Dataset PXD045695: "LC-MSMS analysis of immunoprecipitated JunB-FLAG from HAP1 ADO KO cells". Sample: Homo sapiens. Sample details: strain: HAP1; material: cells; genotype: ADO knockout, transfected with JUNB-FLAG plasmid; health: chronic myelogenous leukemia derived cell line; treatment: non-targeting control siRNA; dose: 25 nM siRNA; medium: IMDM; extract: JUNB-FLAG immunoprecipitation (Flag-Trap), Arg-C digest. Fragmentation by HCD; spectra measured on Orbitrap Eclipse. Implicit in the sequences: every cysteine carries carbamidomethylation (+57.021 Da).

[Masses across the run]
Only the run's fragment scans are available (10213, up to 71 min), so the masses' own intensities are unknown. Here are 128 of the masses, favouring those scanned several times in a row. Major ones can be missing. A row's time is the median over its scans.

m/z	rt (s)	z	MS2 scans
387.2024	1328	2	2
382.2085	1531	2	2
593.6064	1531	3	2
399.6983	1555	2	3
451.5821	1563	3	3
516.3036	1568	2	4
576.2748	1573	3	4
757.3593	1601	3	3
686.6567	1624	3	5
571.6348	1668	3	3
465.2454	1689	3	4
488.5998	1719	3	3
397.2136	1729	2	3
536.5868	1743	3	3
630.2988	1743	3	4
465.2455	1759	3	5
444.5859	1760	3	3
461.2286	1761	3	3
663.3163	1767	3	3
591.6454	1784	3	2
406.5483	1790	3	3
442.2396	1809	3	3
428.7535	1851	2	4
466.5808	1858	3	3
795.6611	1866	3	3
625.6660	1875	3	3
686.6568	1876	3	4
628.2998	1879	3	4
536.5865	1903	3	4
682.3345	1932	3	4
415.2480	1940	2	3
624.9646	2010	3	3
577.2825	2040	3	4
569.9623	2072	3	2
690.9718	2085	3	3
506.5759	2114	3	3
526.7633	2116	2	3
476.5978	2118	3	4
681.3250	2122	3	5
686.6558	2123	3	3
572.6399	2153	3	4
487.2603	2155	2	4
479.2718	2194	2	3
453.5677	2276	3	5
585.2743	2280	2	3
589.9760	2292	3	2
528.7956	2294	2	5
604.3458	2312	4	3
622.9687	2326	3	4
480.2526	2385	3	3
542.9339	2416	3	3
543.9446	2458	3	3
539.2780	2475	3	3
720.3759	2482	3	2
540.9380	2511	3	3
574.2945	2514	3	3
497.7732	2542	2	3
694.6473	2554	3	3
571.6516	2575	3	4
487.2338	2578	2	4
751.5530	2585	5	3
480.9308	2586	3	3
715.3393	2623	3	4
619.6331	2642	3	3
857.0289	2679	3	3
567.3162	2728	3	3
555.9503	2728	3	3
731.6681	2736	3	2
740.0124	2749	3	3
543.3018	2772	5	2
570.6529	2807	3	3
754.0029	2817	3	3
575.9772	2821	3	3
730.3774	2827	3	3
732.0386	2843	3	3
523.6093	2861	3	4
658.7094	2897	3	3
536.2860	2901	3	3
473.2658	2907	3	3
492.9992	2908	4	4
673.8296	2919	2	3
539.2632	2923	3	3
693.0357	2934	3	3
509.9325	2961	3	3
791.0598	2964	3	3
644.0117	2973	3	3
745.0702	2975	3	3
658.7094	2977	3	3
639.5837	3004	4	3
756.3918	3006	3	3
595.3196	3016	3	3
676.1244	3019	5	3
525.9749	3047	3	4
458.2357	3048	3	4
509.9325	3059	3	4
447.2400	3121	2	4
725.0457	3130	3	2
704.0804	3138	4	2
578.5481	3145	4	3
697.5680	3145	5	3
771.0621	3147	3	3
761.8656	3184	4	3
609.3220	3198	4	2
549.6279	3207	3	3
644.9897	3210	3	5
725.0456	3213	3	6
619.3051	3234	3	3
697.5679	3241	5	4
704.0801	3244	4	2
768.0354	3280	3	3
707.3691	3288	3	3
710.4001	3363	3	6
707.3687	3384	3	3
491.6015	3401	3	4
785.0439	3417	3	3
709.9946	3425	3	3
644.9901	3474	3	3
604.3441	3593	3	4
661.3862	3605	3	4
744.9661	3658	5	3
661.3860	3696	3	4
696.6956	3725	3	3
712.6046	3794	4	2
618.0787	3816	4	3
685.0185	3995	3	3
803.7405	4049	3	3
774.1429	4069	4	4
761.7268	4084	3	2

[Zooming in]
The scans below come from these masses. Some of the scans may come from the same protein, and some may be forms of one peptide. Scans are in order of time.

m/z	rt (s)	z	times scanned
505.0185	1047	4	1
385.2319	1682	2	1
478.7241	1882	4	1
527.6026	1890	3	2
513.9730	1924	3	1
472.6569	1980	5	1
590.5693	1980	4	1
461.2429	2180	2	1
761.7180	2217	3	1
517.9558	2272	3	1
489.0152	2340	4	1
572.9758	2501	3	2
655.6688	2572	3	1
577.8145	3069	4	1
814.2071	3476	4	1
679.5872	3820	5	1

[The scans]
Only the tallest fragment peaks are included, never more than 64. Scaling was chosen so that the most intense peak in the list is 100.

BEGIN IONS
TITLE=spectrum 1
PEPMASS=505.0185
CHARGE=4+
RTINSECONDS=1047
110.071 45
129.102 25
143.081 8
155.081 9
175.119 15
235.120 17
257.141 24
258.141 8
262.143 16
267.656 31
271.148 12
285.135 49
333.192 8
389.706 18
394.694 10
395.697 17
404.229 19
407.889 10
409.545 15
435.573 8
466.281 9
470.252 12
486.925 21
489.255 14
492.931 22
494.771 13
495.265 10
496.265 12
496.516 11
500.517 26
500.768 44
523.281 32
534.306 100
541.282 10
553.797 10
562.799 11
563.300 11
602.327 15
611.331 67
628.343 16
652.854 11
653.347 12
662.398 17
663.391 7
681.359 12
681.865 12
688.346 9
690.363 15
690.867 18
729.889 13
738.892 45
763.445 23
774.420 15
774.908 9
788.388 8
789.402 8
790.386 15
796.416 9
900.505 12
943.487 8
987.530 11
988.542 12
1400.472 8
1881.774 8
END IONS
Ion assignments:
ion	m/z
y1	175.119
y4	534.306
y4 2+	267.656
y5	662.398
y6	763.445
y7	900.505
y8	987.530
y9 2+	562.799
y10 2+	611.331
y10 3+	407.889
y12 2+	690.363
y13 2+	738.892
y13 3+	492.931
y14 2+	774.420
b2	285.135
b4	470.252
b5	541.282
b5 2+	271.148
b8	796.416
b14 3+	495.265
y9-H2O 2+	553.797
y10-H2O 2+	602.327
y11-H2O 2+	652.854
y11-NH3 2+	653.347
y12-H2O 2+	681.359
y13-H2O 2+	729.889
b5-H2O	523.281
b5-H2O 2+	262.143
b8-H2O 2+	389.706
a2	257.141
precursor-H2O 4+	500.517
precursor-NH3 4+	500.768
int PG	155.081
int PH	235.120
int FGK	333.192
int FGKA	404.229
Imm-H	110.071
y9 2+ iso1	563.300
y12-H2O 2+ iso1	681.865
y12 2+ iso1	690.867
y8 iso1	988.542
Match: HFGKAPGTPHSHTKPYVR (prob. 99%)
Source protein: Large ribosomal subunit protein eL18 (RPL18, Q07020)

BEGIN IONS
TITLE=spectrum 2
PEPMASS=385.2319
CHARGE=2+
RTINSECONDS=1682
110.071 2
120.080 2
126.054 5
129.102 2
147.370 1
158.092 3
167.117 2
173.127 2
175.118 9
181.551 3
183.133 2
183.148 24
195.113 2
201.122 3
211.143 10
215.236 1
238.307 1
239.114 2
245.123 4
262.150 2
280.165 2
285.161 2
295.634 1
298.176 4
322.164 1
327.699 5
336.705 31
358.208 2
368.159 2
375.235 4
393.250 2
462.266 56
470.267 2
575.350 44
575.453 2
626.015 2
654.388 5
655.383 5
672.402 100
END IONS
Ion assignments:
ion	m/z
y1	175.118
y2	262.150
y3	375.235
y4	462.266
y5	575.350
y6	672.402
y6 2+	336.705
b2	195.113
y1-NH3	158.092
y2-NH3	245.123
y3-NH3	358.208
y6-H2O	654.388
y6-H2O 2+	327.699
a2	167.117
int LS-CO	173.127
int PL-CO	183.148
int LS	201.122
int PL	211.143
int PLS-H2O	280.165
int PLS	298.176
Match: PPLSLSR (prob. 99%)
Source protein: Large ribosomal subunit protein eL18 (RPL18, Q07020)

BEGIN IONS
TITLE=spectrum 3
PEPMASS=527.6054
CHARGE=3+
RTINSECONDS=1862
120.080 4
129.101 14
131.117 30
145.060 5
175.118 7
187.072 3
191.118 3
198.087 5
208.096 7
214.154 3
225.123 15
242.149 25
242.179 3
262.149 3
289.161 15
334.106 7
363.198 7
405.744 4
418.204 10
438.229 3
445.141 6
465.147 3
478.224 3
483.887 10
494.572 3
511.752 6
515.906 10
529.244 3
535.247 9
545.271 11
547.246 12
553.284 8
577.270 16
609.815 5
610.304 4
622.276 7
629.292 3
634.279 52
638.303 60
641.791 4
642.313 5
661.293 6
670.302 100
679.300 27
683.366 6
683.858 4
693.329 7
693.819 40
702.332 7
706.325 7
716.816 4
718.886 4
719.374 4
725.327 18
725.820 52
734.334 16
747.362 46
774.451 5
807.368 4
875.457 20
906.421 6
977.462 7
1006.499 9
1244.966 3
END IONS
Ion assignments:
ion	m/z
y1	175.118
y2	262.149
y3	363.198
y4	478.224
y5	535.247
y6	622.276
y7	679.300
y8	807.368
y9	906.421
y10	977.462
y11 2+	553.284
y13 2+	683.366
y14 2+	718.886
b2	145.060
b8	774.451
b13 2+	609.815
y7-H2O	661.293
b3-H2O	198.087
Imm-F	120.080
Match: GSAFLKAVQGSGDTSR (prob. 99%)
Source protein: BRCA1-A complex subunit RAP80 (UIMC1, Q96RL1)
Apparently also in the isolation window: LQGEM(+15.99)MKLSEENR [z=3] - b2 242.149, y2 289.161, y3 418.204, y4 547.246, y5 634.279, y6 747.362, y7 875.457, y8 1006.499

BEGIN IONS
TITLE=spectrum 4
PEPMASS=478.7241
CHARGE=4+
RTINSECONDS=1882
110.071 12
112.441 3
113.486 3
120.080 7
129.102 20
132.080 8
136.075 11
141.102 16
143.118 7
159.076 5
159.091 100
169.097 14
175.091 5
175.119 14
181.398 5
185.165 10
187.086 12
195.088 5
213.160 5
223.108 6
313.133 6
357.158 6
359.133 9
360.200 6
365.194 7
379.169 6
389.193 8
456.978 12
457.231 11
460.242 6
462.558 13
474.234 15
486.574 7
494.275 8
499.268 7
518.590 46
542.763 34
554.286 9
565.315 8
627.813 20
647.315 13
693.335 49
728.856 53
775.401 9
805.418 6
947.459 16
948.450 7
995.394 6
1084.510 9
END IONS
Ion assignments:
ion	m/z
y1	175.119
y5	647.315
y6	775.401
y8	947.459
y8 2+	474.234
y9	1084.510
y9 2+	542.763
y11 2+	627.813
y12 2+	693.335
y12 3+	462.558
y13 2+	728.856
y14 3+	518.590
y14 4+	389.193
b3	359.133
int PA-CO	141.102
int PA	169.097
int HG	195.088
int PAMG	357.158
int GIHG	365.194
Imm-H	110.071
Imm-W	159.091
Match: DGWPAMGIHGDKSQQER (prob. 99%)
Source protein: Probable ATP-dependent RNA helicase DDX5 (DDX5, P17844)

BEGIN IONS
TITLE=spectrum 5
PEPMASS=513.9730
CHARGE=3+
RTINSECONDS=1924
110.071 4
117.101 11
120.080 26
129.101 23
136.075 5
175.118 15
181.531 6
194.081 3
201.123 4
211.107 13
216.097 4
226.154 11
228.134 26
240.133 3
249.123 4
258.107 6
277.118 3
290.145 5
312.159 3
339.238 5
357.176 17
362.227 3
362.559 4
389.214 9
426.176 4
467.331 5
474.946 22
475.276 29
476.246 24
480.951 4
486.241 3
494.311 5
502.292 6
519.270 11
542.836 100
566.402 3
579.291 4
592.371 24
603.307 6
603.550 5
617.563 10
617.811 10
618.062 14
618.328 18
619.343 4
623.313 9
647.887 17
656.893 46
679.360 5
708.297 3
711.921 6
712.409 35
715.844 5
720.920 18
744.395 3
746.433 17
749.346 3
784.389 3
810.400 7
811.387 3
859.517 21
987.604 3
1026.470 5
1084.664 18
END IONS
Ion assignments:
ion	m/z
y1	175.118
y4	519.270
y6	746.433
y7	859.517
y8	987.604
y8 2+	494.311
y9	1084.664
y9 2+	542.836
y10 2+	592.371
y11 2+	656.893
y12 2+	720.920
y12 3+	480.951
b2	228.134
b3	357.176
y11-H2O 2+	647.887
y12-H2O 2+	711.921
y12-NH3 2+	712.409
b2-NH3	211.107
int PK	226.154
int QE	258.107
int PKL	339.238
int PKLK	467.331
int PKLKV	566.402
Match: VQEVPKLKVCALR (prob. 99%)
Source protein: Large ribosomal subunit protein eL18 (RPL18, Q07020)

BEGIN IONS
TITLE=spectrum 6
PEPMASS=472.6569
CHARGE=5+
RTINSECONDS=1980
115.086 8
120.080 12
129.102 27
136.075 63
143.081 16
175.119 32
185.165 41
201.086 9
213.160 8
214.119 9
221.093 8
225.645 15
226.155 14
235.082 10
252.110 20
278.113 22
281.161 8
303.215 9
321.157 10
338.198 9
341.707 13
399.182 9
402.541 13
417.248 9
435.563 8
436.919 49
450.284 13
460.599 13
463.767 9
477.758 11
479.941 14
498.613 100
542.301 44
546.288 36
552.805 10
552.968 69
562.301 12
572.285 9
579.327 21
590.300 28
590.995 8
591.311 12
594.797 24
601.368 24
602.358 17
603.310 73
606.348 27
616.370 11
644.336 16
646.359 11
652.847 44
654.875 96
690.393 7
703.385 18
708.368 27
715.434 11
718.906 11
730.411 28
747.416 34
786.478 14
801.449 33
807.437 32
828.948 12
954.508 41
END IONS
Ion assignments:
ion	m/z
y1	175.119
y3	417.248
y9 2+	542.301
y10 2+	606.348
y11 2+	654.875
y11 3+	436.919
y12 2+	690.393
y12 3+	460.599
y13 2+	718.906
y14 2+	747.416
y14 3+	498.613
y15 2+	828.948
y15 3+	552.968
b5	590.300
b6	703.385
y11-NH3 2+	646.359
b5-H2O	572.285
a5	562.301
int YG	221.093
int PK	226.155
int YGG	278.113
Imm-Y	136.075
Match: LKSTCIYGGAPKGPQIRDLER (prob. 99%)
Source protein: Probable ATP-dependent RNA helicase DDX5 (DDX5, P17844) (or a close relative)
Apparently also in the isolation window: LVNHFVEEFKR [z=3] - b2 213.160, y2 303.215, y3 450.284, y4 579.327, y5 708.368, y6 807.437, y7 954.508

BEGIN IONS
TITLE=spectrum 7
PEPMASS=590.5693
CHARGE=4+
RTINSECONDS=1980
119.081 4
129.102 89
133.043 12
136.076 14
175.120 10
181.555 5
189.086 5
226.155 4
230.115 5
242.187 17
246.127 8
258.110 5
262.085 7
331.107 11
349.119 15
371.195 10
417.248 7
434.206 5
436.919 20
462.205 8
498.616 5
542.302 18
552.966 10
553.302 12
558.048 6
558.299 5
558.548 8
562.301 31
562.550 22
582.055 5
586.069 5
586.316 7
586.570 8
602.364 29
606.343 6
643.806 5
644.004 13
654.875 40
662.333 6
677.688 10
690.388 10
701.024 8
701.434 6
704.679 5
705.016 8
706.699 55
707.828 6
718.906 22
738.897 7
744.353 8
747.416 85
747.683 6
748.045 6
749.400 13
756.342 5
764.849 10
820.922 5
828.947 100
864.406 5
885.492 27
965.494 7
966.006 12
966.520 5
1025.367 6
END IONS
The same neutral mass as scan 6, at another charge and at about the same time. Recurring here: scan 6's y11 2+, y11 3+, y12 2+, y13 2+, y14 2+, y14 3+, y15 2+ and y15 3+.
Ion assignments:
ion	m/z
y1	175.120
y3	417.248
y9 2+	542.302
y10 2+	606.343
y11 2+	654.875
y11 3+	436.919
y12 2+	690.388
y13 2+	718.906
y14 2+	747.416
y14 3+	498.616
y15 2+	828.947
y15 3+	552.966
y16 2+	885.492
y17 2+	965.494
y17 3+	644.004
y18 3+	677.688
y19 3+	706.699
y20 3+	749.400
y20 4+	562.301
b2	242.187
y14-NH3 2+	738.897
precursor-H2O 4+	586.069
precursor-NH3 4+	586.316
int ST	189.086
int PK	226.155
int TC	262.085
int STC-H2O	331.107
int STC	349.119
int STCI	462.205
Imm-C(cam)	133.043
Imm-Y	136.076
y15 3+ iso1	553.302
y20 4+ iso1	562.550
precursor-NH3 4+ iso1	586.570
Match: LKSTCIYGGAPKGPQIRDLER (prob. 99%)
Source protein: Probable ATP-dependent RNA helicase DDX5 (DDX5, P17844) (or a close relative)

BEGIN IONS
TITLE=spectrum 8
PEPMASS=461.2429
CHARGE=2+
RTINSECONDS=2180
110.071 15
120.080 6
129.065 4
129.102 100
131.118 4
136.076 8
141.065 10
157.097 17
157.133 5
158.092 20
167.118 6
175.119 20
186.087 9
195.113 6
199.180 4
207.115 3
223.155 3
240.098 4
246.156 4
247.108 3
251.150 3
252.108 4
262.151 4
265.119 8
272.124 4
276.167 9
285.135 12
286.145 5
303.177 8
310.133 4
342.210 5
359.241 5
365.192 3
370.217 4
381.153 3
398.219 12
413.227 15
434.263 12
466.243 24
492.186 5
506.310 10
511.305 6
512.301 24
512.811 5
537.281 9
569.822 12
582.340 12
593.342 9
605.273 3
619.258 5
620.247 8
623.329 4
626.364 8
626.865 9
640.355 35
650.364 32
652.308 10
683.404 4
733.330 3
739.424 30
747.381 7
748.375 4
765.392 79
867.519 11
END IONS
Ion assignments: nothing assigned
Match: no peptide assigned
A peptide near this m/z would explain some peaks: FHLIAM(+15.99)DAYQR [z=3] - y1 175.119, b2 285.135, y2 303.177, b3 398.219, y3 466.243, b4 511.305, y4 537.281, b5 582.340, y5 652.308

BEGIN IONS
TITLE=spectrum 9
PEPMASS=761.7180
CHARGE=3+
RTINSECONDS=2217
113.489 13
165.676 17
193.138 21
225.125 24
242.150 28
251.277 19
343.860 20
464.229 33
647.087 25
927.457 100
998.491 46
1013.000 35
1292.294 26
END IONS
Ion assignments:
ion	m/z
y9	927.457
y9 2+	464.229
y10	998.491
b2	242.150
y19-NH3 2+	1013.000
b2-NH3	225.125
Match: IQQESGCKIQIAPDSGGLPER (prob. 60%) / another sequence or form (prob. 40%)
Source protein: Far upstream element-binding protein 1 (FUBP1, Q96AE4), if the peptide is right

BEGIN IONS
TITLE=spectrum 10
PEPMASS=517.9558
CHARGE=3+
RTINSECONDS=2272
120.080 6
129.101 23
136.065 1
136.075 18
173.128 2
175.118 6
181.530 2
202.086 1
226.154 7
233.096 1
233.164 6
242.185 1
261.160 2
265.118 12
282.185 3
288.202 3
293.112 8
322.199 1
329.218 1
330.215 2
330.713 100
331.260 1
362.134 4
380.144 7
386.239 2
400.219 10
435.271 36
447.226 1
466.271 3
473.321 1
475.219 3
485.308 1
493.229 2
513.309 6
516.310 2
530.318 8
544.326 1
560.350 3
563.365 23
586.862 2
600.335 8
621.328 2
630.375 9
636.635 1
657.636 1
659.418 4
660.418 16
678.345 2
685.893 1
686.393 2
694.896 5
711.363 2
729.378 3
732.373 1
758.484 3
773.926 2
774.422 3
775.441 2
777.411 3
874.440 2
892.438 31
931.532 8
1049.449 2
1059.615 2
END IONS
Ion assignments:
ion	m/z
y1	175.118
y2	288.202
y3	435.271
y4	563.365
y4 2+	282.185
y5	660.418
y5 2+	330.713
y6	775.441
y8	931.532
y8 2+	466.271
y9 2+	530.318
y10 2+	586.862
y11 2+	630.375
y12 2+	694.896
b2	293.112
b3	380.144
b4	493.229
b5	621.328
b6	678.345
b7	777.411
b8	892.438
y5-NH3 2+	322.199
y12-H2O 2+	685.893
b3-H2O	362.134
b4-H2O	475.219
a2	265.118
int PK	226.154
int FL-CO	233.164
int LK	242.185
int FL	261.160
int SLK	329.218
int SLKG	386.239
int KGVD	400.219
Imm-F	120.080
Imm-Y	136.075
Match: YESLKGVDPKFLR (prob. 99%)
Source protein: Large ribosomal subunit protein eL29 (RPL29, P47914)

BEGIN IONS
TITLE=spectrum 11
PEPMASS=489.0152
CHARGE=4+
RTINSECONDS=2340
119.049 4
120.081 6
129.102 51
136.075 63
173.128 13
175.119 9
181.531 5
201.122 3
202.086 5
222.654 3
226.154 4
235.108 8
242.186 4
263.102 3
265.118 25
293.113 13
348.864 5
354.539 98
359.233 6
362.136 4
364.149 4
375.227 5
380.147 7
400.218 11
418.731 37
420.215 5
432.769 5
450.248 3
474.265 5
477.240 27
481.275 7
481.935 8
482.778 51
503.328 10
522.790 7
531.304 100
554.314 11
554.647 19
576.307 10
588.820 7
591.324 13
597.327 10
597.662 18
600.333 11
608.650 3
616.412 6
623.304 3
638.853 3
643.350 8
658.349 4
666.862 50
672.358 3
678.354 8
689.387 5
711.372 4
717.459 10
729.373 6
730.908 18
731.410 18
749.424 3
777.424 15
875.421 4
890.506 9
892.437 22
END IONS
Against scan 10, the neutral mass is about 401.19 Da heavier. Recurring here: that scan's b2, b3, b8 and y1. Moved by the same mass, divided by the ion's charge: scan 10's y2 to 689.387 (y5 here), y4 2+ to 482.778 (y7 2+ here), y5 2+ to 531.304 (y8 2+ here), y8 2+ to 666.862 (y11 2+ here), y9 2+ to 730.908 (y12 2+ here).
Ion assignments:
ion	m/z
y1	175.119
y4	576.307
y5	689.387
y6 2+	418.731
y7 2+	482.778
y8 2+	531.304
y8 3+	354.539
y9 2+	588.820
y11 2+	666.862
y12 2+	730.908
y14 3+	554.314
y15 3+	597.327
b2	293.113
b3	380.147
b8	892.437
y5-NH3	672.358
y7-NH3 2+	474.265
y8-NH3 2+	522.790
y11-NH3 2+	658.349
b3-H2O	362.136
b8-NH3	875.421
a2	265.118
int SL-CO	173.128
int SL	201.122
int PK	226.154
int LK	242.186
int KGVD	400.218
Imm-F	120.081
Imm-Y	136.075
y14 3+ iso1	554.647
y15 3+ iso1	597.662
y12 2+ iso1	731.410
Match: YESLKGVDPKFLRNMR (prob. 99%)
Source protein: Large ribosomal subunit protein eL29 (RPL29, P47914)

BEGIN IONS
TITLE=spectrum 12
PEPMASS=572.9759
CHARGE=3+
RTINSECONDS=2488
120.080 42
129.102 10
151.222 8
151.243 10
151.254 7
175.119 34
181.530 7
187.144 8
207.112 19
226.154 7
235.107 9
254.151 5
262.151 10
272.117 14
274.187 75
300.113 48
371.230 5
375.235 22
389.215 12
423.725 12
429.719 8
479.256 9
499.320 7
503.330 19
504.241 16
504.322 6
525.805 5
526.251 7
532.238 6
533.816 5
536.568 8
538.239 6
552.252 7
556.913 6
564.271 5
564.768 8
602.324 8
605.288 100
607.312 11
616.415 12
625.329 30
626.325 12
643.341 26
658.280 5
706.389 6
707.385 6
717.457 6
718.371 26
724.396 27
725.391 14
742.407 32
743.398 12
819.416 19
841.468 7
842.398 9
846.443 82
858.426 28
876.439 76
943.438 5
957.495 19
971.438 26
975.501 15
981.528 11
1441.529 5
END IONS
Ion assignments:
ion	m/z
y1	175.119
y2	274.187
y3	389.215
y4	504.241
y5	605.288
y6	718.371
y7	819.416
y8	876.439
y9	975.501
b6	643.341
b7	742.407
b8	841.468
y8-H2O	858.426
y8-H2O 2+	429.719
y9-H2O	957.495
y9-H2O 2+	479.256
b6-H2O	625.329
b7-H2O	724.396
b7-NH3	725.391
b10-H2O	981.528
int TAVV	371.230
Match: ENKTAVVVGTITDDVR (prob. 99%)
Source protein: Large ribosomal subunit protein eL18 (RPL18, Q07020)

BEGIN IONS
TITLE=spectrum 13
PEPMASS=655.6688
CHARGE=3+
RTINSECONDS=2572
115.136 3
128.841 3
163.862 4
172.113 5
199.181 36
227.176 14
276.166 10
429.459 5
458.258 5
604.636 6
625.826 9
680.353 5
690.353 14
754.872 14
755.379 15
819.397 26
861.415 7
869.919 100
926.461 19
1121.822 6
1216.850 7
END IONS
Ion assignments:
ion	m/z
y2	276.166
y6	690.353
y10 2+	625.826
y12 2+	754.872
y13 2+	819.397
y14 2+	869.919
y15 2+	926.461
b2	227.176
y14-NH3 2+	861.415
a2	199.181
y12 2+ iso1	755.379
Match: LLTEEEYRIQGEVETR (prob. 90%)
Source protein: Nuclear envelope integral membrane protein 1 (NEMP1, O14524)

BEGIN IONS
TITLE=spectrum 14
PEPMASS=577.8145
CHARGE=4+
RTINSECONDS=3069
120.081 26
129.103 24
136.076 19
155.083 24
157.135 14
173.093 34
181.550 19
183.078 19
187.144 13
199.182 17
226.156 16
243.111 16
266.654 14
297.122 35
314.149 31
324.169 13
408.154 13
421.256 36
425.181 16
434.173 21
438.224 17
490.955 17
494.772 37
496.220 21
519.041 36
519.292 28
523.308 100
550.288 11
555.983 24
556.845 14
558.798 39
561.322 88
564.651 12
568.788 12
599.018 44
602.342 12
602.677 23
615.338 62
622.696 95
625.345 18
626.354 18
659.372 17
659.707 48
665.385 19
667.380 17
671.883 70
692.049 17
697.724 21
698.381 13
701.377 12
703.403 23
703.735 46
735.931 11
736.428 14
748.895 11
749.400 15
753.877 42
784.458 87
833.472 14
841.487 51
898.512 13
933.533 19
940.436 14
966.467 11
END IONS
Ion assignments:
ion	m/z
y5 2+	266.654
y6 2+	324.169
y8 2+	438.224
y9 2+	494.772
y10 2+	558.798
y11 2+	615.338
y12 2+	671.883
y13 2+	735.931
y13 3+	490.955
y14 2+	784.458
y14 3+	523.308
y15 2+	841.487
y15 3+	561.322
y16 3+	599.018
y17 2+	933.533
y17 3+	622.696
y18 3+	665.385
y19 3+	703.403
y10-NH3 2+	550.288
b2-H2O	183.078
b3-H2O	297.122
b4-H2O	425.181
b5-H2O	496.220
a2	173.093
int PK	226.156
int NQ	243.111
int ANQ	314.149
y19 3+ iso1	703.735
y13 2+ iso1	736.428
Match: EANQAINPKLLQLVEDRGSGR (prob. 99%)
Source protein: Probable ATP-dependent RNA helicase DDX5 (DDX5, P17844)

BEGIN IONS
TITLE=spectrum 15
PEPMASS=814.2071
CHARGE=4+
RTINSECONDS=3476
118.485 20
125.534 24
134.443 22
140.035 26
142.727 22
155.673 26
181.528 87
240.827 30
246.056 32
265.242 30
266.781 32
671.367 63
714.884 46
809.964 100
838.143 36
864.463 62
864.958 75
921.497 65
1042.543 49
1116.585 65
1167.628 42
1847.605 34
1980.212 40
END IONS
Ion assignments:
ion	m/z
y11	1116.585
y13 2+	671.367
y14 2+	714.884
y17 2+	864.463
y20 2+	1042.543
y17 2+ iso1	864.958
Match: ILRAGGKILTFDQLALDSPKGCGTVLLSGPR (prob. 60%) / another sequence or form (prob. 40%)
Source protein: Large ribosomal subunit protein eL18 (RPL18, Q07020), if the peptide is right

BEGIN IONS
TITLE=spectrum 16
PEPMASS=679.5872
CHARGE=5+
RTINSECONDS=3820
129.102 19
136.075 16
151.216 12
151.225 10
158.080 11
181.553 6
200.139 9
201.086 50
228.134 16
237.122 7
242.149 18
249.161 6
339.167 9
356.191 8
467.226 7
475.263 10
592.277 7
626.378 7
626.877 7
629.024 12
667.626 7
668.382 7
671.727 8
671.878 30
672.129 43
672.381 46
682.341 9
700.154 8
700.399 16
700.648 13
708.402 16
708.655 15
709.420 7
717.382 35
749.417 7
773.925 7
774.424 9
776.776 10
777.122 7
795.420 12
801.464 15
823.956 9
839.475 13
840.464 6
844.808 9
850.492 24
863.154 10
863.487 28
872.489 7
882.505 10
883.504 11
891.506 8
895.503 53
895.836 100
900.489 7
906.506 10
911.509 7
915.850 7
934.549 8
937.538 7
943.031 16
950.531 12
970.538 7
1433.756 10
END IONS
Ion assignments:
ion	m/z
y6	682.341
y7	795.420
y13	1433.756
y13 2+	717.382
y14 2+	773.925
y23 3+	776.776
y25 3+	839.475
y26 3+	863.154
y27 3+	895.503
b3	242.149
b5-NH3	467.226
y14 2+ iso1	774.424
y26 3+ iso1	863.487
y27 3+ iso1	895.836
Match: GALQNIIPASTGAAKAVGKVIPELNGKLTGMAFR (prob. 90%)
Source protein: Glyceraldehyde-3-phosphate dehydrogenase (GAPDH, P04406)

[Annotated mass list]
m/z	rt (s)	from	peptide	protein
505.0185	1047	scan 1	HFGKAPGTPHSHTKPYVR	RPL18
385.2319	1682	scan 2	PPLSLSR	RPL18
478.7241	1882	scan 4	DGWPAMGIHGDKSQQER	DDX5
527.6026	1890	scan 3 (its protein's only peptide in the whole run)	GSAFLKAVQGSGDTSR	UIMC1 (rests on one peptide)
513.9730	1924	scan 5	VQEVPKLKVCALR	RPL18
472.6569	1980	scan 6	LKSTCIYGGAPKGPQIRDLER	DDX5 (or a close relative)
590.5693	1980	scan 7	LKSTCIYGGAPKGPQIRDLER	DDX5 (or a close relative)
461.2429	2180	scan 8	unlabelled	-
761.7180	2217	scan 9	IQQESGCKIQIAPDSGGLPER (uncertain)	FUBP1, if the peptide is right
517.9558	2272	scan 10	YESLKGVDPKFLR	RPL29
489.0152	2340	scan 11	YESLKGVDPKFLRNMR	RPL29
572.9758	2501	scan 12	ENKTAVVVGTITDDVR	RPL18
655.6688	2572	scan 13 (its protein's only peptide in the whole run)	LLTEEEYRIQGEVETR	NEMP1 (rests on one peptide)
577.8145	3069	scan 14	EANQAINPKLLQLVEDRGSGR	DDX5
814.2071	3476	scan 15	ILRAGGKILTFDQLALDSPKGCGTVLLSGPR (uncertain)	RPL18, if the peptide is right
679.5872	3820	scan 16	GALQNIIPASTGAAKAVGKVIPELNGKLTGMAFR	GAPDH

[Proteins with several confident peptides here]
- Scans 1, 2, 5 and 12: 4 peptides of Large ribosomal subunit protein eL18 (RPL18, Q07020). These scans cover residues 59-65, 76-104 and 151-168 of its 188 residues. Scan 15 may belong here too.
- Scans 4, 6, 7 and 14: 3 peptides of Probable ATP-dependent RNA helicase DDX5 (DDX5, P17844). These scans cover residues 196-216, 364-380 and 462-482 of its 614 residues. 1 of the peptides could also come from a close relative.
- Scans 10 and 11: 2 peptides of Large ribosomal subunit protein eL29 (RPL29, P47914). These scans cover residues 29-44 of its 159 residues.